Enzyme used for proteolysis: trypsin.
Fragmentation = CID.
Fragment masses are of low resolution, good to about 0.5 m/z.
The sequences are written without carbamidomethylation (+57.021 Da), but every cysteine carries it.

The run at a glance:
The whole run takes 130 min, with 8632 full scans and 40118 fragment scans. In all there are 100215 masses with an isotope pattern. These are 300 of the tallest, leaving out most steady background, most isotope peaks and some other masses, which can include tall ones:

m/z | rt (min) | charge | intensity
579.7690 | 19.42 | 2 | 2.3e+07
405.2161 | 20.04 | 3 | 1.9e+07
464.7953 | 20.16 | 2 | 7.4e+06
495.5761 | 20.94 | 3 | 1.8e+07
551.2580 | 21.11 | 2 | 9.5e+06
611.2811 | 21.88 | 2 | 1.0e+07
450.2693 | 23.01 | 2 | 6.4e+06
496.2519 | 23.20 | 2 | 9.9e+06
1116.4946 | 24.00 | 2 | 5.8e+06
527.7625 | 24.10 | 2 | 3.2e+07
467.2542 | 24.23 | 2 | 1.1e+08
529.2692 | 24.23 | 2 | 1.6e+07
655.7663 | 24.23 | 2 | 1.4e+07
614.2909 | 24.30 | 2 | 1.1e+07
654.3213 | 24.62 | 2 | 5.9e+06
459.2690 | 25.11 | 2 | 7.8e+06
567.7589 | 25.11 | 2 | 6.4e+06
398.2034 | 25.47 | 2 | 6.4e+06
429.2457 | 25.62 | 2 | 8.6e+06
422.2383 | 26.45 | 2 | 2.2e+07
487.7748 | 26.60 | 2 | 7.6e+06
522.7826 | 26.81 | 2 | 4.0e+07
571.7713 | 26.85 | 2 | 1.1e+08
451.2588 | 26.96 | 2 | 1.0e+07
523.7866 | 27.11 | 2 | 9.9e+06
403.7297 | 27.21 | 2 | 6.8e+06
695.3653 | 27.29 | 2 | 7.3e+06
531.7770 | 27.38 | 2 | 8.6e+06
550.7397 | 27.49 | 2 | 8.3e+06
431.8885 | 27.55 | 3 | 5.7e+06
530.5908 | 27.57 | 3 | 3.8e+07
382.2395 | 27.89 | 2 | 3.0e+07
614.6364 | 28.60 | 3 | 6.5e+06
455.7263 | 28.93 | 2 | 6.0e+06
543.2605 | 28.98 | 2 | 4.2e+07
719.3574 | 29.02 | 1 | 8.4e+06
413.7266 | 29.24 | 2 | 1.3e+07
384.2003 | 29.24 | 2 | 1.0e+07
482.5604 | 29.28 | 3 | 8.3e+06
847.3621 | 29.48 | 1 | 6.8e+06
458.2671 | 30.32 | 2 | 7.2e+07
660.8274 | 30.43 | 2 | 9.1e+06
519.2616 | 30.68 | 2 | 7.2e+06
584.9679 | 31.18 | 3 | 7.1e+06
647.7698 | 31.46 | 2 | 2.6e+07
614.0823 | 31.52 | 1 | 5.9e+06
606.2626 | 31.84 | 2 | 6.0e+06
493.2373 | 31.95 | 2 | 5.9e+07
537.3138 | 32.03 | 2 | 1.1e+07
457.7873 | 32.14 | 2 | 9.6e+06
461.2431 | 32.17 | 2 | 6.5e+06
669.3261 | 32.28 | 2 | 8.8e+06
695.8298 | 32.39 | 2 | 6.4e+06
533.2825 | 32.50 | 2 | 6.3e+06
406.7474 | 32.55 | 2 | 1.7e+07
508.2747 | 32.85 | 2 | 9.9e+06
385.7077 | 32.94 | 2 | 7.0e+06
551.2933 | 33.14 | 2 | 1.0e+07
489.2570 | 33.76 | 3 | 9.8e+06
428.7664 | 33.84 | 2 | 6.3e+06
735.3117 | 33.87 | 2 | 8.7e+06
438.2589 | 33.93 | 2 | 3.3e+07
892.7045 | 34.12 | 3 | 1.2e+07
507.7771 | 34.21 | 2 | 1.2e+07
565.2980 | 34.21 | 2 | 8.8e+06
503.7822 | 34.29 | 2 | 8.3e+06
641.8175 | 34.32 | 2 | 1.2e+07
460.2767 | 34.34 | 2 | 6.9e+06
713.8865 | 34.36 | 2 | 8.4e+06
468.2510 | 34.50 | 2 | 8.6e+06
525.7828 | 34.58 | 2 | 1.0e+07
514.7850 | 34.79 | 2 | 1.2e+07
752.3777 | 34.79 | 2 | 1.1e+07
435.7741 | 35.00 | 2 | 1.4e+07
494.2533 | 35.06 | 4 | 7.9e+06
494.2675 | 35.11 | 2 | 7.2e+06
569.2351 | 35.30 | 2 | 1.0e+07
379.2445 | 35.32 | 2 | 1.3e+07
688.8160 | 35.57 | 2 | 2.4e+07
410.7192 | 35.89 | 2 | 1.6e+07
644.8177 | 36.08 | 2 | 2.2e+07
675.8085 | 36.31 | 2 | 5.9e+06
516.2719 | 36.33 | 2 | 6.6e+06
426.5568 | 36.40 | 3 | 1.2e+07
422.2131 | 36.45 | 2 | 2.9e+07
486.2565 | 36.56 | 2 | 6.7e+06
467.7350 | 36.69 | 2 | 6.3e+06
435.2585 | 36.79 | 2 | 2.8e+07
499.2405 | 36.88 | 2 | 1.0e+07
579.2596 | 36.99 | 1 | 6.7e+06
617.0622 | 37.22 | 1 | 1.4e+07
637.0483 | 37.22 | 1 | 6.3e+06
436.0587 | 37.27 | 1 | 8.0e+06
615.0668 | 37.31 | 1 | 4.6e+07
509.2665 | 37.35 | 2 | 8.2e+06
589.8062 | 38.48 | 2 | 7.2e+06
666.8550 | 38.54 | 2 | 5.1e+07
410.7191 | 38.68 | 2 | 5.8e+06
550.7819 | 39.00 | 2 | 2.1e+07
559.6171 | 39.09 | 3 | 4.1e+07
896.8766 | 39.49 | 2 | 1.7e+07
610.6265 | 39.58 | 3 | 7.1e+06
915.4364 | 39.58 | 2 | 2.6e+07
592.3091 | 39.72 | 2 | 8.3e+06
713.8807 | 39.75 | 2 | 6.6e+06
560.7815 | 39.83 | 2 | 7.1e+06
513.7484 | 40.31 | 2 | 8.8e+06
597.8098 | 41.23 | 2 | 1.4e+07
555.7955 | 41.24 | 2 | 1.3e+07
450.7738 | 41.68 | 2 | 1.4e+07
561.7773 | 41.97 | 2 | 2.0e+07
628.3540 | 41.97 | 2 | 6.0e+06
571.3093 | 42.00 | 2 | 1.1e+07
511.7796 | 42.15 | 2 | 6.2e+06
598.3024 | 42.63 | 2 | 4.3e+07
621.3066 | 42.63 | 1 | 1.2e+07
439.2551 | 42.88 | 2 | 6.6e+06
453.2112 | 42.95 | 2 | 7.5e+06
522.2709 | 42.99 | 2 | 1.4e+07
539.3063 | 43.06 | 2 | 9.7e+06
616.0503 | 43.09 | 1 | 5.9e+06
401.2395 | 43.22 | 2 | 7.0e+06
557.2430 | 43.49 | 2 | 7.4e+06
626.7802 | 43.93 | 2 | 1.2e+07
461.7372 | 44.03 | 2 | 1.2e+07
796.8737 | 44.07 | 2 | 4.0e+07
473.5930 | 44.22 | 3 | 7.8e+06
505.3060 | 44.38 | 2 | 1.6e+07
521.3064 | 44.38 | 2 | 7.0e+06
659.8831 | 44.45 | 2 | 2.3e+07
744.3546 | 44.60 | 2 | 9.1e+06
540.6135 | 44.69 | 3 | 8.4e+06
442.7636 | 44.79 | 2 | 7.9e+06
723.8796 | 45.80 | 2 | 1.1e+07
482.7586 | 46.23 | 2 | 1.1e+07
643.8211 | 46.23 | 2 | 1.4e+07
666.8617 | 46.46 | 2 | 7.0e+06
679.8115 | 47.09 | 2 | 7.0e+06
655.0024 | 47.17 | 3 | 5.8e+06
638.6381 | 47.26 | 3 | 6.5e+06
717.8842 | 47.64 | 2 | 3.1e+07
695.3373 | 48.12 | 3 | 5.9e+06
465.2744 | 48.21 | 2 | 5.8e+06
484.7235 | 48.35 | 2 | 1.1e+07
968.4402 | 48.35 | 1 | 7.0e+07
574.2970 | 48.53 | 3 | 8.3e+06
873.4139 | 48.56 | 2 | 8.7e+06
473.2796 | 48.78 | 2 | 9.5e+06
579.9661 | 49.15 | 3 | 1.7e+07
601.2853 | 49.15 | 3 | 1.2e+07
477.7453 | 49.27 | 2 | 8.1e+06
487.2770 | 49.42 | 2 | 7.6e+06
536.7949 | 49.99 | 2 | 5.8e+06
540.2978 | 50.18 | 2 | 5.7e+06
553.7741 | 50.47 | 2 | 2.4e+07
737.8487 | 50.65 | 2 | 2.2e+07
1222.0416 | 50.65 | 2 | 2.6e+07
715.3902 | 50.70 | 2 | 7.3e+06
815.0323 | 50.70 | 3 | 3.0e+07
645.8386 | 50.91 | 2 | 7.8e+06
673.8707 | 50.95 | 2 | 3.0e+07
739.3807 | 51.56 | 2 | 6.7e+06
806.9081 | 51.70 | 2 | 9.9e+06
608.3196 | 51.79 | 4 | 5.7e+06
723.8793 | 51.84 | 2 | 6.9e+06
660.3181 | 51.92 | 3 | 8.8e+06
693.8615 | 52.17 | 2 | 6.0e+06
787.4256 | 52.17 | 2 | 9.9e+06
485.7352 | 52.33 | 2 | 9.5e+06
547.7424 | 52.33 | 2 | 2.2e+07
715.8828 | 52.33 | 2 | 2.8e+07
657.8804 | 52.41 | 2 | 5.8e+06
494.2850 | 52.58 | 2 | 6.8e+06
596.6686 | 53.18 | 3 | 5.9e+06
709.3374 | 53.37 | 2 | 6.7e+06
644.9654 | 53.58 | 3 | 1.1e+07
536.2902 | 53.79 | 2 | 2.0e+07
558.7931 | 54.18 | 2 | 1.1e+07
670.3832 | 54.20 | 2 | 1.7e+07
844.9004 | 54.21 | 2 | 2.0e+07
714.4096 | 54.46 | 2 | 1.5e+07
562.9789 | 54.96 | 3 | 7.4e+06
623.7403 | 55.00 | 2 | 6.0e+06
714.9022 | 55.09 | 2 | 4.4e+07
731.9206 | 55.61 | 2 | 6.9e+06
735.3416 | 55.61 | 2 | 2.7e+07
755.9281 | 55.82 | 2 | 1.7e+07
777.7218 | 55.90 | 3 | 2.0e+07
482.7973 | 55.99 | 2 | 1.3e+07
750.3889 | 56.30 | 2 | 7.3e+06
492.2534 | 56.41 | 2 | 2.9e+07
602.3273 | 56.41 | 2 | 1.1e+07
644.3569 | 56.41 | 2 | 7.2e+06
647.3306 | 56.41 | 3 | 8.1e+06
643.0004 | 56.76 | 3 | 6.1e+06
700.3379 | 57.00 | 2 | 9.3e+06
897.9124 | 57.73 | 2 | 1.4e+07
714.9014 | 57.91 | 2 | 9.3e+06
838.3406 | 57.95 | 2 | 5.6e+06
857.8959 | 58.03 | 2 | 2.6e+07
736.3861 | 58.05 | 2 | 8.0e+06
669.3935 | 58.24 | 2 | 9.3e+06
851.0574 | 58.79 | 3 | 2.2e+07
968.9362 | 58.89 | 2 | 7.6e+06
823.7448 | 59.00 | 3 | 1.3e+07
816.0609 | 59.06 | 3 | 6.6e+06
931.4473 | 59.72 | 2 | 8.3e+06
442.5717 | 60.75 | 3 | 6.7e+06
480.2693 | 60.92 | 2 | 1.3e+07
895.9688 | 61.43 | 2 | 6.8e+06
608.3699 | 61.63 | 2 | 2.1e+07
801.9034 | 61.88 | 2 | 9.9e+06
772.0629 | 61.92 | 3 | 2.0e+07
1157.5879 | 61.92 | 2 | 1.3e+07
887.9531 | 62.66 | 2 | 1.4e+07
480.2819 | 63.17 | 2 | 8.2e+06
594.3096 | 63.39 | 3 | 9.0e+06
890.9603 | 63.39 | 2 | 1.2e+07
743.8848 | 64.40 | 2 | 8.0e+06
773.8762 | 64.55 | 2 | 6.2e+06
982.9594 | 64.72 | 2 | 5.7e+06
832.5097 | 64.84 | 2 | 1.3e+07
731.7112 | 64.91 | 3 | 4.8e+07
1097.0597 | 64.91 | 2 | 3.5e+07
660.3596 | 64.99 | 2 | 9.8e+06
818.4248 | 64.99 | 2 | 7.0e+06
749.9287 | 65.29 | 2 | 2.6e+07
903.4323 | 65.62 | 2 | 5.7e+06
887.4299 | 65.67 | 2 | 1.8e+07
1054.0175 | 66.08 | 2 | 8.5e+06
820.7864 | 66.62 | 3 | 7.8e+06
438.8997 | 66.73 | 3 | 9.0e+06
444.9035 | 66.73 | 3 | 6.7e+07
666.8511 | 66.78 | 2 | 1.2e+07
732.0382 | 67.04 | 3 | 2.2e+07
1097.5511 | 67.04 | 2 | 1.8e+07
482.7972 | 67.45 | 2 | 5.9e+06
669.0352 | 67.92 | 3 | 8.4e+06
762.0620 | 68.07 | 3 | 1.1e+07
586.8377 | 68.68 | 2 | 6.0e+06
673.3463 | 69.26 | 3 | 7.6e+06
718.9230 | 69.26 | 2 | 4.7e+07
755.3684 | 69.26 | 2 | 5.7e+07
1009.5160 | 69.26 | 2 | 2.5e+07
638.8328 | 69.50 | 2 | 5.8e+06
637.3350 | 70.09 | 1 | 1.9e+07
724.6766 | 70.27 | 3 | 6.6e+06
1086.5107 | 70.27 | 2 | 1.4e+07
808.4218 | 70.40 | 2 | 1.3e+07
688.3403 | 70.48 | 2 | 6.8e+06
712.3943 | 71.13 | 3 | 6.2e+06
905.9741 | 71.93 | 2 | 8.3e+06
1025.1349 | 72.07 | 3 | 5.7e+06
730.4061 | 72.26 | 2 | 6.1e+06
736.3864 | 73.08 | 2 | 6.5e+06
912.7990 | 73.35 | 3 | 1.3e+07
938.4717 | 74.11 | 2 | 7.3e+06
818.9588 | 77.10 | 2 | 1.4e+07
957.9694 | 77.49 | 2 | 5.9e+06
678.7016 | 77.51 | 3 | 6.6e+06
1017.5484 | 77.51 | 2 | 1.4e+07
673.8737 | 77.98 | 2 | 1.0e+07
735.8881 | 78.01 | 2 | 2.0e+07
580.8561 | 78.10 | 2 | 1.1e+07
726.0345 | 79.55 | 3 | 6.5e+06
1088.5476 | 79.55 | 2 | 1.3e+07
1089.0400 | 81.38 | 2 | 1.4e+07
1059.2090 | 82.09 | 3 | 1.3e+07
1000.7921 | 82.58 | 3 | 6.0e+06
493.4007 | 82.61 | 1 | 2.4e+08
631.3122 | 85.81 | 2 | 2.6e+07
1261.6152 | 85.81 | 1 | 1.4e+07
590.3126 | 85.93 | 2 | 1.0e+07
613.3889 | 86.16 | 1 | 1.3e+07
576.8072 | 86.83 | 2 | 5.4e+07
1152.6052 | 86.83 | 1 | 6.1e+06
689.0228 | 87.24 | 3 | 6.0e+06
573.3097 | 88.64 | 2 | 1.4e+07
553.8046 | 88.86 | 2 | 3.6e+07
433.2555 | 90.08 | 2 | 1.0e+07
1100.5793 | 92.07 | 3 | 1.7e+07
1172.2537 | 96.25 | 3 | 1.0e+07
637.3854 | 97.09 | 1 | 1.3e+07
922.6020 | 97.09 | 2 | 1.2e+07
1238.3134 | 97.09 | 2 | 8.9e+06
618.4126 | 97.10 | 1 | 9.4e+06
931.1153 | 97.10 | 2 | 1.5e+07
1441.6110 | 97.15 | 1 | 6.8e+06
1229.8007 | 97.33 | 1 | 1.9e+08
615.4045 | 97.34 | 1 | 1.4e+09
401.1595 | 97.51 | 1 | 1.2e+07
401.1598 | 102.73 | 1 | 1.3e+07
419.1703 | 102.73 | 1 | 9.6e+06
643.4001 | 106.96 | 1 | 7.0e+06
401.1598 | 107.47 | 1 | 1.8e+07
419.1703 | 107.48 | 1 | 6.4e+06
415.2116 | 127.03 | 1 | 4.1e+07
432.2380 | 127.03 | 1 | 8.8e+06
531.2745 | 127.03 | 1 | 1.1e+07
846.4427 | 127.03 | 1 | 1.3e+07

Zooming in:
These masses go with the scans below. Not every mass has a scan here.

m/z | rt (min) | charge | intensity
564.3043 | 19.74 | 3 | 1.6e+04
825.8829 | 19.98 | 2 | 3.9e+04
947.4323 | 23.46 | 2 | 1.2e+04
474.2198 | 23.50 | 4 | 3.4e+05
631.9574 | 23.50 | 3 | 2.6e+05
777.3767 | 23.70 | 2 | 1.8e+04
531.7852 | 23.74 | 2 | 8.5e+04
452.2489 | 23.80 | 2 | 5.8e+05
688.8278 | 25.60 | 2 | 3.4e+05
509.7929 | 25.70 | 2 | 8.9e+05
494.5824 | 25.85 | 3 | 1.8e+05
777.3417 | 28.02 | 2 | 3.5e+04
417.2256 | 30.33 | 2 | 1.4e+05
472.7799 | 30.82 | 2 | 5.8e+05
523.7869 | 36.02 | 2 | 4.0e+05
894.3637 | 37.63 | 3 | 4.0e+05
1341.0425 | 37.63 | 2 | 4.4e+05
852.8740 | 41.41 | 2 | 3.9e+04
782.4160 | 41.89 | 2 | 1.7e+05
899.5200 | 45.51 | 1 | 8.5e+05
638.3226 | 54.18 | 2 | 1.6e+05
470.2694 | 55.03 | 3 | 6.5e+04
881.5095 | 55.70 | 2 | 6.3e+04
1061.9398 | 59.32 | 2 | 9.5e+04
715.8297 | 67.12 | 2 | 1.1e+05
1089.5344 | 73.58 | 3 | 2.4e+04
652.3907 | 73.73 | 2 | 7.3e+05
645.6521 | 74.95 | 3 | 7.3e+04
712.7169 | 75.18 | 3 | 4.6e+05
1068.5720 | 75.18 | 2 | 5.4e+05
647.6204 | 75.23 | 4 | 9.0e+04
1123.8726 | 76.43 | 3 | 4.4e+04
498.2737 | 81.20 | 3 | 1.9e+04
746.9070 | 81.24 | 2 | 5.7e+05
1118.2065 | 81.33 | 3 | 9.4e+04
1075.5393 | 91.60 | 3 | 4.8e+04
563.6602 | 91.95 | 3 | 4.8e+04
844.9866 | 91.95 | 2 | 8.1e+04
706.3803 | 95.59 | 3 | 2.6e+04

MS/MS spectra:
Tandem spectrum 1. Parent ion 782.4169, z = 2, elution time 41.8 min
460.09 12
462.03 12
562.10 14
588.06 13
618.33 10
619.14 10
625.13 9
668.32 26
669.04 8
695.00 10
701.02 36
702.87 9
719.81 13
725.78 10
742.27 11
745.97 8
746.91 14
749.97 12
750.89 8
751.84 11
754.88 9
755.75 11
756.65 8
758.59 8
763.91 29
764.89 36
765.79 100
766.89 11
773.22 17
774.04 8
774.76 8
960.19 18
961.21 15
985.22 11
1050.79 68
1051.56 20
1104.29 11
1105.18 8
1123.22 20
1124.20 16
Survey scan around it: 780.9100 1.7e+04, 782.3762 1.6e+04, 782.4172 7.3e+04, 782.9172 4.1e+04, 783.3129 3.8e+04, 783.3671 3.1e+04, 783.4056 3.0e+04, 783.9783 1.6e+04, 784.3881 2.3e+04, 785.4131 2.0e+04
Suggested sequence: LDVIYGSLDKPSEK
Probability correct: 99%
Assignments:
668.32	y12^2+
1123.22	y10
960.19	y9
773.22	p-H2O^2+
1124.20	y10 iso1
562.10	y10^2+
588.06	y5
460.09	y4
1104.29	b10
725.78	y13^2+
702.87	y6
1105.18	b10 iso1

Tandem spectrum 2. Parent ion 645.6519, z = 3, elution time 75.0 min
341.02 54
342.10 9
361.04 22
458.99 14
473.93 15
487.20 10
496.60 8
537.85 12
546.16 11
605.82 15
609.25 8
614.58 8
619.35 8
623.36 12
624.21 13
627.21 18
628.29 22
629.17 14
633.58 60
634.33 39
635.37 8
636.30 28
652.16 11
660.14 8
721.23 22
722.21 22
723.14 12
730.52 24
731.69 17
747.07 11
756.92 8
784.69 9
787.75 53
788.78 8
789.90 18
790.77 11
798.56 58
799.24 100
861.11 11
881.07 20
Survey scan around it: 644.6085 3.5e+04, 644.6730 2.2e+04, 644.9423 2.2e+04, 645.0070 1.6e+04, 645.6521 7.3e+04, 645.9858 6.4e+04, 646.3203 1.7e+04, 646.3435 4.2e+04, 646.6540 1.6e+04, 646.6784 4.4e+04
Suggested sequence: QVFTPN(+0.98)VDATNSWLWR
Probability correct: 70%
Runners-up: Q(+0.98)VFTPNVDATNSWLWR (5%); QVFTPNVDATN(+0.98)SWLWR (5%); anything else (20%)
Assignments under the best match:
787.75	b14^2+
361.04	y2
881.07	b15^2+
473.93	y3
458.99	b4-NH3
624.21	y10^2+
537.85	b10^2+
747.07	y5
861.11	y6
487.20	b9^2+
660.14	y4

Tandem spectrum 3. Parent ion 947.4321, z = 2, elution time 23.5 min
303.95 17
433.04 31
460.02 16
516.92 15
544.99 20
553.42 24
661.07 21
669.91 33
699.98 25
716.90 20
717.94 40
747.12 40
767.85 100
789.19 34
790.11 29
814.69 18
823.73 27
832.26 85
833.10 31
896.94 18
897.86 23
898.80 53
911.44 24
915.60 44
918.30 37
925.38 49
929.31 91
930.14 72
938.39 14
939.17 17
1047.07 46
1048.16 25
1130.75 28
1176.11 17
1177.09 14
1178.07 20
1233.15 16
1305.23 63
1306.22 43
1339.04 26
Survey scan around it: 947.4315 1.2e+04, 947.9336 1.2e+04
Suggested sequence: TEETKEEEEKVEEER
Probability correct: 99%
Assignments:
767.85	y12^2+
832.26	y13^2+
1305.23	y10
1047.07	y8
1306.22	y10 iso1
717.94	b6
918.30	y7
789.19	y6
433.04	y3
1048.16	y8 iso1
699.98	b6-H2O
661.07	y5
544.99	y4-NH3
896.94	y14^2+
939.17	p-NH3^2+
1176.11	y9
303.95	y2
1233.15	b10
460.02	y7^2+
1177.09	y9 iso1
938.39	p-H2O^2+

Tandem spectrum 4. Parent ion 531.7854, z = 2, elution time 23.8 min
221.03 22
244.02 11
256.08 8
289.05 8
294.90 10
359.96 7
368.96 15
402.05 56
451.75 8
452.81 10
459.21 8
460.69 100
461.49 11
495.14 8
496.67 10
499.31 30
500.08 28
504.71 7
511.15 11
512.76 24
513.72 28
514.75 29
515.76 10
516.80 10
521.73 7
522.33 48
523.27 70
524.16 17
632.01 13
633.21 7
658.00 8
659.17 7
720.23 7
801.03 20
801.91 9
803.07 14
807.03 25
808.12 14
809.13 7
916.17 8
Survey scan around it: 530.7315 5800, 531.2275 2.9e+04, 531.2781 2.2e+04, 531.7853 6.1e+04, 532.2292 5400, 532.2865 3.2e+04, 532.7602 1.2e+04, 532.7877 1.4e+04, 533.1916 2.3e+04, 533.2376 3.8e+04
Suggested sequence: AALSNM(+15.99)VAAAK
Probability correct: 99%
Assignments:
460.69	y9^2+
522.33	p-H2O^2+
256.08	b3
459.21	y5
289.05	y3
720.23	y7

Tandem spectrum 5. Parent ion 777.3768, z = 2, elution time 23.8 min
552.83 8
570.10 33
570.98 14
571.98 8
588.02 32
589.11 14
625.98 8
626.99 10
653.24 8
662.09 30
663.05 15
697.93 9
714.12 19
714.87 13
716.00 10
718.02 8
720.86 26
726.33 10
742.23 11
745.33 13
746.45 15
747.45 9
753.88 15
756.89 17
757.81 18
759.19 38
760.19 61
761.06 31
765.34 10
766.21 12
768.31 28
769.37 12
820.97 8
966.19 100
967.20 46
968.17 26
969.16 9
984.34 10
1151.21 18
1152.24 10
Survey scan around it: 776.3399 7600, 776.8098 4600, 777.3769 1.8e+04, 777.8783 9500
Suggested sequence: TEATGQPATATTGGYK
Probability correct: 90%
Assignments:
966.19	y10
967.20	y10 iso1
570.10	b6-H2O
588.02	b6
662.09	y14^2+
768.31	p-H2O^2+
1151.21	y12
589.11	b6 iso1
1152.24	y12 iso1
625.98	y6

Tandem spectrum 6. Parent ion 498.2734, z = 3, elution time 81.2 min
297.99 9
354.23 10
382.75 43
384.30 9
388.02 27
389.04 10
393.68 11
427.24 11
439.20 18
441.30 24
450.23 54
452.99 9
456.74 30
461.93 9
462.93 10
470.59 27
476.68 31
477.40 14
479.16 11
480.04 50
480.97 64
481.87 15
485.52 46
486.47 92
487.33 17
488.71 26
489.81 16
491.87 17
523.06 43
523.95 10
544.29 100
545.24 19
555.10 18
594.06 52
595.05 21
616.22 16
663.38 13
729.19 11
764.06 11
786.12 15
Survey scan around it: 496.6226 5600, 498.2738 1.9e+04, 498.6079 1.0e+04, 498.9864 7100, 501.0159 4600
Suggested sequence: EYLPILGLADFNK
Probability correct: 99%
Assignments:
544.29	y10^2+
450.23	b8^2+
594.06	y5
485.52	b9^2+
382.75	y7^2+
523.06	y4
476.68	b9-H2O^2+
388.02	b3-H2O
441.30	b8-H2O^2+
595.05	y5 iso1
439.20	y8^2+
616.22	b5
786.12	b7
764.06	y7
393.68	b7^2+
729.19	b6
523.95	y4 iso1
354.23	y6^2+
389.04	b3-H2O iso1

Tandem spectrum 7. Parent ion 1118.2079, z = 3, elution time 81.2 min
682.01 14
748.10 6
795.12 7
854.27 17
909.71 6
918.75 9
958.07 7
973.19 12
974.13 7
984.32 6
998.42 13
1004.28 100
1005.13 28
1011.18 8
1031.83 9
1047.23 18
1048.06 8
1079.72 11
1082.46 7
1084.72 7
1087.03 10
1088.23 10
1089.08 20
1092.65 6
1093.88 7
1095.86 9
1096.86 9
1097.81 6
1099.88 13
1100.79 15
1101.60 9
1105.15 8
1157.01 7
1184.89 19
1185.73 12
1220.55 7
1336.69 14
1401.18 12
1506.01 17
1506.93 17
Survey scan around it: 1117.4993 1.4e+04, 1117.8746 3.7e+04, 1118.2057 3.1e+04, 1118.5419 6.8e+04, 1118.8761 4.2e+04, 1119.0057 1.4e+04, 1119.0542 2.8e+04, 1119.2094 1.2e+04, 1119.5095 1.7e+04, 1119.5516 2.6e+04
Suggested sequence: VLEPLGAMTAGSQFLEPDGMFPNHIPNPEDK with an M+1 precursor
Probability correct: 90%
Assignments:
1004.28	y28^3+
1184.89	y21^2+
1047.23	y29^3+
854.27	y15^2+
1506.01	y28^2+
1336.69	y24^2+
918.75	y16^2+
1096.86	b21^2+
1220.55	y22^2+
1157.01	y20^2+

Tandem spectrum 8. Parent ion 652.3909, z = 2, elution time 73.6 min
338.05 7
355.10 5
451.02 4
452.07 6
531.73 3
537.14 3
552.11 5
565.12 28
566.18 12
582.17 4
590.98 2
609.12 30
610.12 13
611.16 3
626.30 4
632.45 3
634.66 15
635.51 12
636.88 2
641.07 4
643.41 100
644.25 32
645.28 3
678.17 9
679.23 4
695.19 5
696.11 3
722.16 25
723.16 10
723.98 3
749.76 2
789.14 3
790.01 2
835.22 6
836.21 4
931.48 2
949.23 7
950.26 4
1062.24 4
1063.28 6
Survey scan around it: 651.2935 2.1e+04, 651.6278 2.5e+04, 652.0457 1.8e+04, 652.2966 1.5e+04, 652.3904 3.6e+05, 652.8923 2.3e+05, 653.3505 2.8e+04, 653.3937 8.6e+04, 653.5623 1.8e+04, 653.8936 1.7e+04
Suggested sequence: QLLNILGTIYR
Probability correct: 99%
Assignments:
643.41	p-H2O^2+
609.12	y5
565.12	b5-NH3
722.16	y6
610.12	y5 iso1
566.18	b5-NH3 iso1
723.16	y6 iso1
678.17	b6-NH3
452.07	b4-NH3
552.11	y4
355.10	b3
695.19	b6
582.17	b5
679.23	b6-NH3 iso1
531.73	y9^2+

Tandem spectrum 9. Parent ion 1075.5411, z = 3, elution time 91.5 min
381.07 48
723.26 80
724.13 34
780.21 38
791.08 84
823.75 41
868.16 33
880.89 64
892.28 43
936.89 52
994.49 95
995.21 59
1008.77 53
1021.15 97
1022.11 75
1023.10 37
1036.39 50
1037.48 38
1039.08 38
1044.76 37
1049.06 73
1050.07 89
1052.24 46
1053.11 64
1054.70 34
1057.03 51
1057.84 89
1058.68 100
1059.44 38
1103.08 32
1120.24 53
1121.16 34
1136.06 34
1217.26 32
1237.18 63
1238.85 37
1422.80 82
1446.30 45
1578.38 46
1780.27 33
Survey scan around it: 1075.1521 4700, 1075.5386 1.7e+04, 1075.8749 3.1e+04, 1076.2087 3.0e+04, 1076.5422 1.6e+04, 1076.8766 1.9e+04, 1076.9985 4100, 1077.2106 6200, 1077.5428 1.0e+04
Suggested sequence: VHLAEQSKDESEPKNALNGGVSEEMIVVSK
Probability correct: 40%
Runners-up: anything else (60%)
Assignments:
1021.15	y9
1022.11	y9 iso1
1053.11	b20^2+
1120.24	y10
936.89	y18^2+
1578.38	b14
1446.30	b27^2+
892.28	y25^3+
823.75	y16^2+
1044.76	y20^2+
1121.16	y10 iso1

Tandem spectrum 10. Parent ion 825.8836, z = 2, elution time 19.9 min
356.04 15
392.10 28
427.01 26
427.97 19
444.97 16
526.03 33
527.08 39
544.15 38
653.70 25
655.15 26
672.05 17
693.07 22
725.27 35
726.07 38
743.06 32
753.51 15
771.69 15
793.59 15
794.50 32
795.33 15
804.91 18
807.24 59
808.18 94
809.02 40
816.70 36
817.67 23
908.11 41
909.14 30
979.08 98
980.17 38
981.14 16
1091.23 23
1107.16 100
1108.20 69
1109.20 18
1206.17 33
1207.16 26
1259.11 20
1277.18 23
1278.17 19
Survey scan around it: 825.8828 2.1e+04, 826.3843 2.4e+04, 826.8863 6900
Suggested sequence: SNTAAVQATNDDASASK
Probability correct: 99%
Assignments:
1107.16	y11
979.08	y10
1108.20	y11 iso1
807.24	y8
908.11	y9
527.08	b6-NH3
544.15	b6
980.17	y10 iso1
816.70	p-H2O^2+
725.27	y15^2+
1206.17	y12
526.03	b6-H2O
743.06	b8
909.14	y9 iso1
392.10	y4
1207.16	y12 iso1
427.01	b5-H2O
655.15	b7-NH3
1277.18	y13
693.07	y7
1259.11	b13
1278.17	y13 iso1
672.05	b7
444.97	b5
356.04	b4-H2O

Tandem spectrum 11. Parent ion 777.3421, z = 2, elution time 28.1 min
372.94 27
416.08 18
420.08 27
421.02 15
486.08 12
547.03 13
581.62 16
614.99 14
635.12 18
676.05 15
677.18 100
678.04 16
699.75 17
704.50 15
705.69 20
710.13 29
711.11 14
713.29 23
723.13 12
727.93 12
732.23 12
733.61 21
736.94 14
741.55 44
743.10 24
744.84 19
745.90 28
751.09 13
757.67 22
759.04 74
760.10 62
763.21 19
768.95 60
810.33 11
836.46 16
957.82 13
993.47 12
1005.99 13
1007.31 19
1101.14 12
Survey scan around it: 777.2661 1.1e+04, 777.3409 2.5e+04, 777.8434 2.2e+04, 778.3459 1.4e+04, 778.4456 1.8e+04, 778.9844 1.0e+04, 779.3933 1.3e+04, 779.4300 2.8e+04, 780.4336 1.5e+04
Suggested sequence: (+42.01)-SSAQMEDQSQSSVK
Probability correct: 99%
Assignments:
420.08	y4
763.21	y7
1007.31	y9
416.08	b4
635.12	y6
676.05	b6
547.03	b5

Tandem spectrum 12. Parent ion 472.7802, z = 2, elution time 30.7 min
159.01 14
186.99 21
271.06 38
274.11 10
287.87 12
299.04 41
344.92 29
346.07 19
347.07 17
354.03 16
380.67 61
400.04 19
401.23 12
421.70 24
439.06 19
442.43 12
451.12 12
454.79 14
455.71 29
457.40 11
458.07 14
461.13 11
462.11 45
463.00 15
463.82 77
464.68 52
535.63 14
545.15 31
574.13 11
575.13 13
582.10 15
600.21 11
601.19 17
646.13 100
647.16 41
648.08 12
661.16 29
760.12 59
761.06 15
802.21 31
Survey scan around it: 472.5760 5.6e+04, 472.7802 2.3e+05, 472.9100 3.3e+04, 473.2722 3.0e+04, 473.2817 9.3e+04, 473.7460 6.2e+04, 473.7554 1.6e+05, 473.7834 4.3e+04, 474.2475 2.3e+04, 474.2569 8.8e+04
Suggested sequence: AAGVTSIAVR
Probability correct: 99%
Assignments:
646.13	y6
463.82	p-H2O^2+
299.04	b4
647.16	y6 iso1
271.06	a4
802.21	y8
545.15	y5
344.92	y3
400.04	b5
582.10	b7-H2O
458.07	y4
600.21	b7
274.11	y2

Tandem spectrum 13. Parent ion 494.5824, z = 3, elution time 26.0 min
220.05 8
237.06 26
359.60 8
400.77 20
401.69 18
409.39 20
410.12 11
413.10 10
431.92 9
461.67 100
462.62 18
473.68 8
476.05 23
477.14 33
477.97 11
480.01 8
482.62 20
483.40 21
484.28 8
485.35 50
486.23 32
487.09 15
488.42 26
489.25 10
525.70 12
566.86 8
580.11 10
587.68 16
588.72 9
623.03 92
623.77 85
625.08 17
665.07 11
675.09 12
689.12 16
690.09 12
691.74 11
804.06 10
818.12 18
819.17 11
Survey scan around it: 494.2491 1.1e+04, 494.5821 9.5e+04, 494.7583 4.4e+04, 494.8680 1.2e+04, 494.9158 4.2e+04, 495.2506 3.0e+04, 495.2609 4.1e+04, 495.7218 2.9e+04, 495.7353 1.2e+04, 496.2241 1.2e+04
Suggested sequence: VHACVLHEGQFGK
Probability correct: 99%
Assignments:
461.67	y12^3+
623.03	y11^2+
237.06	b2
409.39	b7^2+
587.68	y10^2+
691.74	y12^2+
473.68	b8^2+
220.05	b2-NH3

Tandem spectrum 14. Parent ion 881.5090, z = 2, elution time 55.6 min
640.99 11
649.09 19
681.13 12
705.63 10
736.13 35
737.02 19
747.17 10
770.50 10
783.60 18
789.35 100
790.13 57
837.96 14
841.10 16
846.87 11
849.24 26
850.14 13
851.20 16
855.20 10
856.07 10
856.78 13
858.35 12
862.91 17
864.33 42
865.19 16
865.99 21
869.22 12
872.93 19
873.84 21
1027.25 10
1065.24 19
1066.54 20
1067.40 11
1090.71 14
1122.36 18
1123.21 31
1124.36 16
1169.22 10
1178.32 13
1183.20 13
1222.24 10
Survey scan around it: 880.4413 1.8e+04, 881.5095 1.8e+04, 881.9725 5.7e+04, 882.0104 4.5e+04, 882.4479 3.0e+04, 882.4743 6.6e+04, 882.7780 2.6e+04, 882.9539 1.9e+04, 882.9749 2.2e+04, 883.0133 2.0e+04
Suggested sequence: no reliable match

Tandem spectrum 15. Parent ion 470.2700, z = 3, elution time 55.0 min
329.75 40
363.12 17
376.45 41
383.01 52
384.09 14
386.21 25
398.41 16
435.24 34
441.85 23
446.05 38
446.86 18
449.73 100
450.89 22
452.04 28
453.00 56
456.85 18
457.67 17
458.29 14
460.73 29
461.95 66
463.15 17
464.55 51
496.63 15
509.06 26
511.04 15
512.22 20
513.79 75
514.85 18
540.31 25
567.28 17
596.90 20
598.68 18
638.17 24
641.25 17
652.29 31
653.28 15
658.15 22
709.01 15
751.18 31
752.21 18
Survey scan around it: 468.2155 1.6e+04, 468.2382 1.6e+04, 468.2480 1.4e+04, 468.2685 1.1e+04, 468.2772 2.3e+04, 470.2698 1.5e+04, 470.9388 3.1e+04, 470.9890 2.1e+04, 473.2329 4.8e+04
Suggested sequence: KIEAPVLFQGIGH
Probability correct: 99%
Assignments:
449.73	b8^2+
513.79	b9^2+
383.01	y4
376.45	b7^2+
329.75	y6^2+
751.18	b7
386.21	y7^2+
638.17	b6
658.15	y6
598.68	b11^2+
752.21	b7 iso1
511.04	y5
384.09	y4 iso1

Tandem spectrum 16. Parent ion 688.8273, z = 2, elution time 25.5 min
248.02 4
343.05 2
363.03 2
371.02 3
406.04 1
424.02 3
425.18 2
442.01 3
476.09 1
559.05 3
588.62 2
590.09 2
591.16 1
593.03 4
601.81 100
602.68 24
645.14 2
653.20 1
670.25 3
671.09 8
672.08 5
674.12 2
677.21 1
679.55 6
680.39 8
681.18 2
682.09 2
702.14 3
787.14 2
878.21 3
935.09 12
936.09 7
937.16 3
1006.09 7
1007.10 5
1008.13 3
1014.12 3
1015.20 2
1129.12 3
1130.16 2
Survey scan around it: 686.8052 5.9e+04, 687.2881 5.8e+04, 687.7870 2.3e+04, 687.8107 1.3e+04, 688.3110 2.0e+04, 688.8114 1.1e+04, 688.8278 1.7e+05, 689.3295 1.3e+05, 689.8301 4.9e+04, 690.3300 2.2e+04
Suggested sequence: SSPVAGCQNLDTK
Probability correct: 99%
Assignments:
601.81	y11^2+
935.09	y8
936.09	y8 iso1
1006.09	y9
679.55	p-H2O^2+
1007.10	y9 iso1
248.02	y2
442.01	b5
1014.12	b10
878.21	y7
424.02	b5-H2O
1129.12	b11
371.02	b4
363.03	y3
343.05	a4
590.09	y5
1015.20	b10 iso1
1130.16	b11 iso1
787.14	b8
476.09	y4

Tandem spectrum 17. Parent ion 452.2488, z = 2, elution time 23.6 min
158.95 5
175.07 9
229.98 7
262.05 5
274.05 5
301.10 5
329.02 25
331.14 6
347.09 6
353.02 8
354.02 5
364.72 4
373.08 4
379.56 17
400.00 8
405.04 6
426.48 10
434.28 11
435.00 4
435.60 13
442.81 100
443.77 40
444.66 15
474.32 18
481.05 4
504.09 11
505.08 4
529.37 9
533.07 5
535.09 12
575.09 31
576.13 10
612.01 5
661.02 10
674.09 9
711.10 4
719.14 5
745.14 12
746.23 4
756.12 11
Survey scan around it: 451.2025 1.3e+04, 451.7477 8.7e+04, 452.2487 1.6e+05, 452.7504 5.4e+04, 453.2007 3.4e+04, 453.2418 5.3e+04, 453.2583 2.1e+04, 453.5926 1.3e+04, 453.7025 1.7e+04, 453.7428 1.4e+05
Suggested sequence: SAAVAEISR
Probability correct: 99%
Assignments:
442.81	p-H2O^2+
575.09	y5
329.02	b4
745.14	y7
504.09	y4
576.13	y5 iso1
175.07	y1
674.09	y6
400.00	b5
229.98	b3
158.95	b2
301.10	a4
262.05	y2
711.10	b8-H2O
746.23	y7 iso1
505.08	y4 iso1
373.08	y7^2+

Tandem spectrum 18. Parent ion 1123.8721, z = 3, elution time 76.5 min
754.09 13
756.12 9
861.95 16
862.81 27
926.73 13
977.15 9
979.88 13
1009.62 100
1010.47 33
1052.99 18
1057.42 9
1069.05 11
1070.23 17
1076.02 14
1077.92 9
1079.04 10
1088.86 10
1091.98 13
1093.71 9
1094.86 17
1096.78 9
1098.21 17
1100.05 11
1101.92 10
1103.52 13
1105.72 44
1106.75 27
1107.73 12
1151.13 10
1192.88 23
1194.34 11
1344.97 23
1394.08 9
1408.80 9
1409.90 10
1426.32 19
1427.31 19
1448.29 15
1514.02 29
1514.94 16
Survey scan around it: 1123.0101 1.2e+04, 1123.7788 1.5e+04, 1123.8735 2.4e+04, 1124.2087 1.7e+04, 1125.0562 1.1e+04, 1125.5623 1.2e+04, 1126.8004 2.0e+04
Suggested sequence: VLEPLGAMTAGSQFLEPDGM(+15.99)FPNHIPNPEDK with an M+2 precursor
Probability correct: 85%
Runners-up: anything else (15%)
Assignments:
1009.62	y28^3+
1514.02	y28^2+
1344.97	y24^2+
1057.42	y18^2+
1408.80	y26^2+

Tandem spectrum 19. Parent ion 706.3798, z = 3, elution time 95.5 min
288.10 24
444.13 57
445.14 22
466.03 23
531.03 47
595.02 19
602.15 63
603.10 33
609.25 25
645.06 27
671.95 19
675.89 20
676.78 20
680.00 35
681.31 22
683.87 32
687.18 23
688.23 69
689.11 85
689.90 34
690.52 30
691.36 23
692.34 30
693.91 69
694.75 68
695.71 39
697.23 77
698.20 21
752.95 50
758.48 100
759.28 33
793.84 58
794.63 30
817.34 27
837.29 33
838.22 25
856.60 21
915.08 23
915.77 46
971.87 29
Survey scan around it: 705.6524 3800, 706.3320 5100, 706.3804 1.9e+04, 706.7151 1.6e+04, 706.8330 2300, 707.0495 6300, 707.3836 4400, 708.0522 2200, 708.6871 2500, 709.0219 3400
Suggested sequence: EQLLEASGELFANIASGVLR
Probability correct: 90%
Assignments:
758.48	b14^2+
602.15	y6
793.84	b15^2+
444.13	y4
752.95	y15^2+
531.03	y5
915.77	b18^2+
603.10	y6 iso1
837.29	b16^2+
971.87	b19^2+
817.34	y16^2+
645.06	y12^2+ or b12^2+
609.25	b11^2+
288.10	y2
466.03	b4-H2O
445.14	y4 iso1
595.02	b5-H2O

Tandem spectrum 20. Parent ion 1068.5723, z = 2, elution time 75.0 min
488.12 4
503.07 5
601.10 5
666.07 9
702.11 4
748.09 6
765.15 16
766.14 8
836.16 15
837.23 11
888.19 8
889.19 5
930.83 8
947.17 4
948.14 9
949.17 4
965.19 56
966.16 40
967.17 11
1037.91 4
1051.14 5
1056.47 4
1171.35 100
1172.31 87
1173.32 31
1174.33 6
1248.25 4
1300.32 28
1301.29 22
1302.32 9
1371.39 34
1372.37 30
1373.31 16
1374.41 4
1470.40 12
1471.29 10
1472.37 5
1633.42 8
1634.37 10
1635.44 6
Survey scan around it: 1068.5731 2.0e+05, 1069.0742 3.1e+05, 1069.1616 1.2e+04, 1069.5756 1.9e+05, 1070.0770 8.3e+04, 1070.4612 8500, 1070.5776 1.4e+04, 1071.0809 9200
Suggested sequence: FQQVYVAEPSVADTISILR
Probability correct: 99%
Assignments:
1171.35	y11
1172.31	y11 iso1
965.19	b8
966.16	b8 iso1
1371.39	y13
1372.37	y13 iso1
1300.32	y12
765.15	b6
836.16	b7
1470.40	y14
1471.29	y14 iso1
1634.37	y15 iso1
948.14	b8-NH3
666.07	b5
1633.42	y15
888.19	y8
930.83	y17^2+
766.14	b6 iso1
748.09	b6-NH3
503.07	b4
889.19	y8 iso1
601.10	y5
949.17	b8-NH3 iso1
702.11	y6
488.12	y4
1248.25	b11
947.17	b8-H2O
1056.47	y10-H2O

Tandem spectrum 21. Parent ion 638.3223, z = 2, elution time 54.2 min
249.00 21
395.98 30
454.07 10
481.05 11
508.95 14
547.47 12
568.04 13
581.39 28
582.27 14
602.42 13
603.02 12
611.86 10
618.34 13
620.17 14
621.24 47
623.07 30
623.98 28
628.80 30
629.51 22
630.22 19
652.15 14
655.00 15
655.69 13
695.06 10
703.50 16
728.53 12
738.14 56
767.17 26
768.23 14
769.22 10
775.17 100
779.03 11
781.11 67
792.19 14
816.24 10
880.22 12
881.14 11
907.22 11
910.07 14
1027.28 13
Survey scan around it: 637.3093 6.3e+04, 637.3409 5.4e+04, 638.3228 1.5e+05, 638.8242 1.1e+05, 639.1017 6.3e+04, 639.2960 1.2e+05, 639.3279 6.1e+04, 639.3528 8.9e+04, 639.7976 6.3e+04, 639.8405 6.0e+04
Suggested sequence: (-17.03)-QHFLDASIAYK
Probability correct: 99%
Assignments:
395.98	b3
767.17	y7
249.00	b2
508.95	b4
652.15	y6
768.23	y7 iso1
1027.28	y9
880.22	y8
481.05	a4
695.06	b6

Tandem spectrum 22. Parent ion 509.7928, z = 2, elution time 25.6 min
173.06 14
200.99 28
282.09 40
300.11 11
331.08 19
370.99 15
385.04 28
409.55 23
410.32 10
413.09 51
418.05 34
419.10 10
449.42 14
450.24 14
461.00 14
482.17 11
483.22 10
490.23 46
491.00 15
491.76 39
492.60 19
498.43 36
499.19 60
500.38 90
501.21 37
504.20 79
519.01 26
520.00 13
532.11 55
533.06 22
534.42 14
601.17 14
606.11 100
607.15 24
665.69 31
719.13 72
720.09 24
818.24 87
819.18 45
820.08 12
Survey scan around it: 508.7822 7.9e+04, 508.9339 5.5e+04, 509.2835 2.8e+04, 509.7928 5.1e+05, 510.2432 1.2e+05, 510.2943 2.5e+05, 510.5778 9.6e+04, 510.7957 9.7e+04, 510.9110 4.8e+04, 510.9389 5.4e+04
Suggested sequence: VTVISTSPSK
Probability correct: 99%
Assignments:
606.11	y6
500.38	p-H2O^2+
818.24	y8
719.13	y7
413.09	b4
819.18	y8 iso1
282.09	b3-H2O
418.05	y4
200.99	b2
385.04	a4
519.01	y5
607.15	y6 iso1
720.09	y7 iso1
409.55	y8^2+
331.08	y3
601.17	b6
173.06	a2
482.17	b5-H2O
300.11	b3
419.10	y4 iso1

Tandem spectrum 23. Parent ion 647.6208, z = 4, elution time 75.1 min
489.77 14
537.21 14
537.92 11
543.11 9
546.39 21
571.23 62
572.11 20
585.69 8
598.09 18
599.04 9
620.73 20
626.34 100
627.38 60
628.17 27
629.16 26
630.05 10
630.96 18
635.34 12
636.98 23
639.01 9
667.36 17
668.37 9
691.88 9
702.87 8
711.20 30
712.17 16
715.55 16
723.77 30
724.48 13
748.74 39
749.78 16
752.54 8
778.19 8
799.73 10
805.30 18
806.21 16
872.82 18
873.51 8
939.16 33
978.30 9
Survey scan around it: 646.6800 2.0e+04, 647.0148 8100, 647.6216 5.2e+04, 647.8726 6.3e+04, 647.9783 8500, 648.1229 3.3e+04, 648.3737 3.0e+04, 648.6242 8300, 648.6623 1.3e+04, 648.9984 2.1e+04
Suggested sequence: KLQDILPGIINQLGPDNLDNLRK
Probability correct: 90%
Assignments:
626.34	y17^3+
571.23	y10^2+
748.74	y13^2+
939.16	y17^2+
711.20	b6
723.77	b13^2+
546.39	b10^2+
598.09	b5
805.30	y14^2+
667.36	b12^2+
712.17	b6 iso1
489.77	b9^2+
978.30	b9
691.88	y12^2+
599.04	b5 iso1
752.54	b14^2+

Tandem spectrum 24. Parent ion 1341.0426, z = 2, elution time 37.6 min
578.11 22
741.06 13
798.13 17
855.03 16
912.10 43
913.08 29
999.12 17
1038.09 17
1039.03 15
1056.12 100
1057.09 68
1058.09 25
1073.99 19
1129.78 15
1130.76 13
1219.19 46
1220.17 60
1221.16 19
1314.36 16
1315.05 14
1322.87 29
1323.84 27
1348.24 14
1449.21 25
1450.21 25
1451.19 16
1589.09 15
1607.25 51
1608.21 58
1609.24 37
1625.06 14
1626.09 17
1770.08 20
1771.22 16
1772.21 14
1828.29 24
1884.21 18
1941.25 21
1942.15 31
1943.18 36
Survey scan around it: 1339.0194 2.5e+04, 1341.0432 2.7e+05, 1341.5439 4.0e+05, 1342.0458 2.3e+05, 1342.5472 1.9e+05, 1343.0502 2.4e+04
Suggested sequence: YGSDDTTGGGYGTTEYGSGGGYGSTEGK
Probability correct: 99%
Assignments:
1056.12	y12
1057.09	y12 iso1
1607.25	y17
1219.19	y13
912.10	y10
913.08	y10 iso1
1450.21	y15 iso1
1449.21	y15
578.11	y6
1073.99	b11
798.13	y8
1038.09	y12-H2O
999.12	y11
855.03	y9
1129.78	y24^2+
1348.24	y14
741.06	y7

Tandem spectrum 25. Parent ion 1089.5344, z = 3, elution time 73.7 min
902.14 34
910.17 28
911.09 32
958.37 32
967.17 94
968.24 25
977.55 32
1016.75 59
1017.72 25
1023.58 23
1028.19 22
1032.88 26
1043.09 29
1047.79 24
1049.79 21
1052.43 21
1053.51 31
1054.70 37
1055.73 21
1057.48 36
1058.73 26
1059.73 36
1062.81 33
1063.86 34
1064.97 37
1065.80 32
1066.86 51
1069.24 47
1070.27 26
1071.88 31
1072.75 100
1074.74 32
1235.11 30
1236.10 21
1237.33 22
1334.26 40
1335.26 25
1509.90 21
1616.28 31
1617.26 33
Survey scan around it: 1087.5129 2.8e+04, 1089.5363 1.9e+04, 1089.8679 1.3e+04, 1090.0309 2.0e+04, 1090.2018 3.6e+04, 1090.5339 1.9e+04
Suggested sequence: IPHPYLSPPDPVTGYGGAIVDSGTTFTYMGR
Probability correct: 60%
Runners-up: anything else (40%)
Assignments:
967.17	b19^2+
1016.75	b20^2+
977.55	y19^2+

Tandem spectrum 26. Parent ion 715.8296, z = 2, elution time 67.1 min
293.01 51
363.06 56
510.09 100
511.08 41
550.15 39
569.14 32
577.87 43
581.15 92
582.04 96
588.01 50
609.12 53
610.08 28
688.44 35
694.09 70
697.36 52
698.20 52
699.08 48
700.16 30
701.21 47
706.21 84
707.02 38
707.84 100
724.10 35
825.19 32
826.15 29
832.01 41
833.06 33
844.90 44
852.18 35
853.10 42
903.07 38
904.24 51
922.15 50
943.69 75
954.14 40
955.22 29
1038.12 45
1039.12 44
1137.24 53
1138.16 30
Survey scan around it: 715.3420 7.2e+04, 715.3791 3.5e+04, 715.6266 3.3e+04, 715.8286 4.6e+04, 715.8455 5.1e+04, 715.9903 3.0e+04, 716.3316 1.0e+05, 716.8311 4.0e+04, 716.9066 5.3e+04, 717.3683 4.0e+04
Suggested sequence: EFAEEMLAFTDK
Probability correct: 99%
Assignments:
510.09	y4
581.15	y5
694.09	y6
363.06	y3
577.87	y10^2+
511.08	y4 iso1
954.14	y8
825.19	y7
955.22	y8 iso1

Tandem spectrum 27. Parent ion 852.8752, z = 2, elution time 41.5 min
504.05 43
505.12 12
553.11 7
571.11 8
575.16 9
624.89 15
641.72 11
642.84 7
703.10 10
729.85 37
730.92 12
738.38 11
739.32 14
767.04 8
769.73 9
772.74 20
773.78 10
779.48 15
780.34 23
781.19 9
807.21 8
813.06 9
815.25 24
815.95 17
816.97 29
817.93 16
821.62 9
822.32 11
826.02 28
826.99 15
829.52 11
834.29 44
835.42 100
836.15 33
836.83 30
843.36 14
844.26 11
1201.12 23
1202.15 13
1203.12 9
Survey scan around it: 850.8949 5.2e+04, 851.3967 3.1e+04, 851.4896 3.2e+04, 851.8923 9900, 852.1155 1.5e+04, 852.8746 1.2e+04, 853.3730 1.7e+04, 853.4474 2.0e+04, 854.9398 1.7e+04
Suggested sequence: unidentified

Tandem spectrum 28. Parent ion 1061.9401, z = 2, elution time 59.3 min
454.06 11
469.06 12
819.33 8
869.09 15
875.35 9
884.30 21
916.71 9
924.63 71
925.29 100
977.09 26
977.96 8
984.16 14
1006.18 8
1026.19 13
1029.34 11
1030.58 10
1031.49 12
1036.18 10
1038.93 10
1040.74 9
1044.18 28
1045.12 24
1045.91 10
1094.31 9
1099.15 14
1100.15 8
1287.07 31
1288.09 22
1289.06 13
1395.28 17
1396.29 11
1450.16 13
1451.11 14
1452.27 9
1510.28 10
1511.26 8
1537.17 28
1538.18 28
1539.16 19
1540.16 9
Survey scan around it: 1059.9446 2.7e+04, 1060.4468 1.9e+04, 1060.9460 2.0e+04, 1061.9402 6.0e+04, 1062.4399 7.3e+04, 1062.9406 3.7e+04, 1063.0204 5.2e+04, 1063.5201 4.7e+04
Suggested sequence: GIGDGSVSYGMDDGDDIYMR
Probability correct: 80%
Runners-up: GIGDGSVSYGMDDADDVFM(+15.99)R (5%)
Assignments under the best match:
1287.07	y11
1537.17	y13
1538.18	y13 iso1
1288.09	y11 iso1
869.09	y7
1099.15	y9
984.16	y8
1451.11	y12 iso1
1450.16	y12
469.06	y3
1006.18	b11-H2O
1100.15	y9 iso1

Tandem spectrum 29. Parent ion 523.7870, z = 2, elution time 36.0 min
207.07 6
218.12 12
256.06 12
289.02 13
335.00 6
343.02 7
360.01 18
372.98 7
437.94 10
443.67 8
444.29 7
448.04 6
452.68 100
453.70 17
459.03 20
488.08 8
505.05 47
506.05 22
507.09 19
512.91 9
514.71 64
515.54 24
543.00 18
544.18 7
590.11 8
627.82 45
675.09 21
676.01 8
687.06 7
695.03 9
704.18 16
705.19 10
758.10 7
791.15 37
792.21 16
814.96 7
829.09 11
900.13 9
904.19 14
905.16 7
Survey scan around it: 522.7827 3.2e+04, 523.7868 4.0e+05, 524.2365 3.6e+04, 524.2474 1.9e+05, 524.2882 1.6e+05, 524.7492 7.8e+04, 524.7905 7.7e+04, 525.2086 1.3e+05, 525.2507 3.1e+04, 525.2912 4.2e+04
Against scan 4, the neutral mass is about 16.00 Da lighter. Recurring here: scan 4's b3, y3 and y5. Moved by the same mass, divided by the ion's charge: scan 4's y7 to 704.18, y9^2+ to 452.68.
Suggested sequence: AALSNMVAAAK
Probability correct: 99%
Assignments:
452.68	y9^2+
514.71	p-H2O^2+
791.15	y8
459.03	y5
360.01	y4
792.21	y8 iso1
704.18	y7
904.19	y9
289.02	y3
218.12	y2
256.06	b3
829.09	b9
705.19	y7 iso1
900.13	b10
590.11	y6
488.08	y10^2+
443.67	y9-H2O^2+
758.10	b8
905.16	y9 iso1

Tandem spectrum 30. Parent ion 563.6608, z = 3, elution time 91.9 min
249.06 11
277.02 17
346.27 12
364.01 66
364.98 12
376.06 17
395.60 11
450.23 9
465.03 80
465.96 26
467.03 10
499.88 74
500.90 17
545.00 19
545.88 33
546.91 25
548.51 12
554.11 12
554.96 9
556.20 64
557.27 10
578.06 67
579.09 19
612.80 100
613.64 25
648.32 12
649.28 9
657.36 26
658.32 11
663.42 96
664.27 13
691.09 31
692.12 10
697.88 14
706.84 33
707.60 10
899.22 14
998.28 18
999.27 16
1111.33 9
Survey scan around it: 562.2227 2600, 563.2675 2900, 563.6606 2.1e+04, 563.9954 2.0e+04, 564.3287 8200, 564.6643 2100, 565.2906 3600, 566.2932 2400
Suggested sequence: IYVPIALEVLITCGK
Probability correct: 99%
Assignments:
612.80	b11^2+
663.42	b12^2+
465.03	y4
499.88	b9^2+
578.06	y5
364.01	y3
556.20	b10^2+
706.84	y13^2+
691.09	y6
465.96	y4 iso1
657.36	y12^2+ or b6
579.09	y5 iso1
998.28	b9
277.02	b2
376.06	b3
697.88	y13-H2O^2+
899.22	b8
346.27	y6^2+
364.98	y3 iso1
648.32	y12-H2O^2+
395.60	y7^2+
249.06	a2
692.12	y6 iso1
450.23	b8^2+
1111.33	b10

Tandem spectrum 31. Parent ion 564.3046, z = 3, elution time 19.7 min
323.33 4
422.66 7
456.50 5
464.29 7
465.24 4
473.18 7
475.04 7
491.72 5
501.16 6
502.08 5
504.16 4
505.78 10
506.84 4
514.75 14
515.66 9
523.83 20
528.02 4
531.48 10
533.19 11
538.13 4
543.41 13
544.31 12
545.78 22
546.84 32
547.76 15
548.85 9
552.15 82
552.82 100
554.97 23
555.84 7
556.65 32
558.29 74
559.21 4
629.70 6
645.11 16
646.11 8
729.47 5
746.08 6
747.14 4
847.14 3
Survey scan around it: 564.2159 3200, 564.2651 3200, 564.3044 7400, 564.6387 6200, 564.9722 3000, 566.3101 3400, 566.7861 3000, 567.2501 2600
Suggested sequence: no peptide assigned

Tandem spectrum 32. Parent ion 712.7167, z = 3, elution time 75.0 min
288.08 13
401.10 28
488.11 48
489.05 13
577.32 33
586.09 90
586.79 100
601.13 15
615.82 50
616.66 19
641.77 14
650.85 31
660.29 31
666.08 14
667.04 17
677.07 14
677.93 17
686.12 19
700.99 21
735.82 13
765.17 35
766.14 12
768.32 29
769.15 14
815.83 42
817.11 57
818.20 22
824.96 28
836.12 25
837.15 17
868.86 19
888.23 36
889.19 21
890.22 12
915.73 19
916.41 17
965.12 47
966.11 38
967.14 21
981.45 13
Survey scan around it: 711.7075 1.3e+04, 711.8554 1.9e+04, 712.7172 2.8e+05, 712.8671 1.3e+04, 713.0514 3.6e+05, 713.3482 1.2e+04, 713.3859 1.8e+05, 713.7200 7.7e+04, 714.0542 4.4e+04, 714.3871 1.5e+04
The same neutral mass as scan 20, in a different charge state and at about the same time. The peaks in common include scan 20's b5, b6, b7, b8, y4, y5 and y8.
Suggested sequence: FQQVYVAEPSVADTISILR
Probability correct: 99%
Assignments:
586.79	y11^2+
817.11	y7 or y15^2+
615.82	b11-H2O^2+
488.11	y4
965.12	b8
815.83	b15-H2O^2+
888.23	y8
765.17	b6
660.29	b12^2+
650.85	y12^2+
768.32	b14^2+
824.96	b15^2+
401.10	y3
836.12	b7
889.19	y8 iso1
915.73	b17-H2O^2+
686.12	y13^2+
837.15	b7 iso1
601.13	y5
666.08	b5
641.77	y12-H2O^2+
288.08	y2
489.05	y4 iso1
735.82	y14^2+
981.45	b18^2+
766.14	b6 iso1

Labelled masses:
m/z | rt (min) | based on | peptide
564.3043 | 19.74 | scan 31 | no label
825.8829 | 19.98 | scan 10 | SNTAAVQATNDDASASK
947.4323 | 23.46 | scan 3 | TEETKEEEEKVEEER
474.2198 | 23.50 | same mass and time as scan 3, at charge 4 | TEETKEEEEKVEEER
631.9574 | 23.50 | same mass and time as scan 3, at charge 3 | TEETKEEEEKVEEER
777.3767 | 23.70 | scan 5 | TEATGQPATATTGGYK
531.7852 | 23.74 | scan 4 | AALSNM(+15.99)VAAAK
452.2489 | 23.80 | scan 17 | SAAVAEISR
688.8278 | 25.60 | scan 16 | SSPVAGCQNLDTK
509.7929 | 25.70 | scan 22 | VTVISTSPSK
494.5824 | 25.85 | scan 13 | VHACVLHEGQFGK
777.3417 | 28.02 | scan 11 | (+42.01)-SSAQMEDQSQSSVK
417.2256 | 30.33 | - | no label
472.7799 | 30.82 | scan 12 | AAGVTSIAVR
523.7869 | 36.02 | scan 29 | AALSNMVAAAK
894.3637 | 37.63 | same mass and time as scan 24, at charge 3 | YGSDDTTGGGYGTTEYGSGGGYGSTEGK
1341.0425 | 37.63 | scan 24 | YGSDDTTGGGYGTTEYGSGGGYGSTEGK
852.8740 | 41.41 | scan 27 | no label
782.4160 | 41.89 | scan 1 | LDVIYGSLDKPSEK
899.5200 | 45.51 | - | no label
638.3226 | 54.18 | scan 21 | (-17.03)-QHFLDASIAYK
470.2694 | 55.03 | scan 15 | KIEAPVLFQGIGH
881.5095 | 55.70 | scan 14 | no label
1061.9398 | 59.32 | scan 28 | GIGDGSVSYGMDDGDDIYMR (uncertain)
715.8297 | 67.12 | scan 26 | EFAEEMLAFTDK
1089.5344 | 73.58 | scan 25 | IPHPYLSPPDPVTGYGGAIVDSGTTFTYMGR (uncertain)
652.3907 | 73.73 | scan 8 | QLLNILGTIYR
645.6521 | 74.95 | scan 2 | QVFTPN(+0.98)VDATNSWLWR (site uncertain)
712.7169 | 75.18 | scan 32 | FQQVYVAEPSVADTISILR
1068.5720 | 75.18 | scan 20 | FQQVYVAEPSVADTISILR
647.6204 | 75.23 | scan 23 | KLQDILPGIINQLGPDNLDNLRK
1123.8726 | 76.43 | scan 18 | VLEPLGAMTAGSQFLEPDGM(+15.99)FPNHIPNPEDK with an M+2 precursor
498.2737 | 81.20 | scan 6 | EYLPILGLADFNK
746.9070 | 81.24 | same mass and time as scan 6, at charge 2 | EYLPILGLADFNK
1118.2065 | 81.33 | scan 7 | VLEPLGAMTAGSQFLEPDGMFPNHIPNPEDK with an M+1 precursor
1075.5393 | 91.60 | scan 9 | VHLAEQSKDESEPKNALNGGVSEEMIVVSK (only a guess)
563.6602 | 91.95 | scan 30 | IYVPIALEVLITCGK
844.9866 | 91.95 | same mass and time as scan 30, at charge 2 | IYVPIALEVLITCGK
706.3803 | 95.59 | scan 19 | EQLLEASGELFANIASGVLR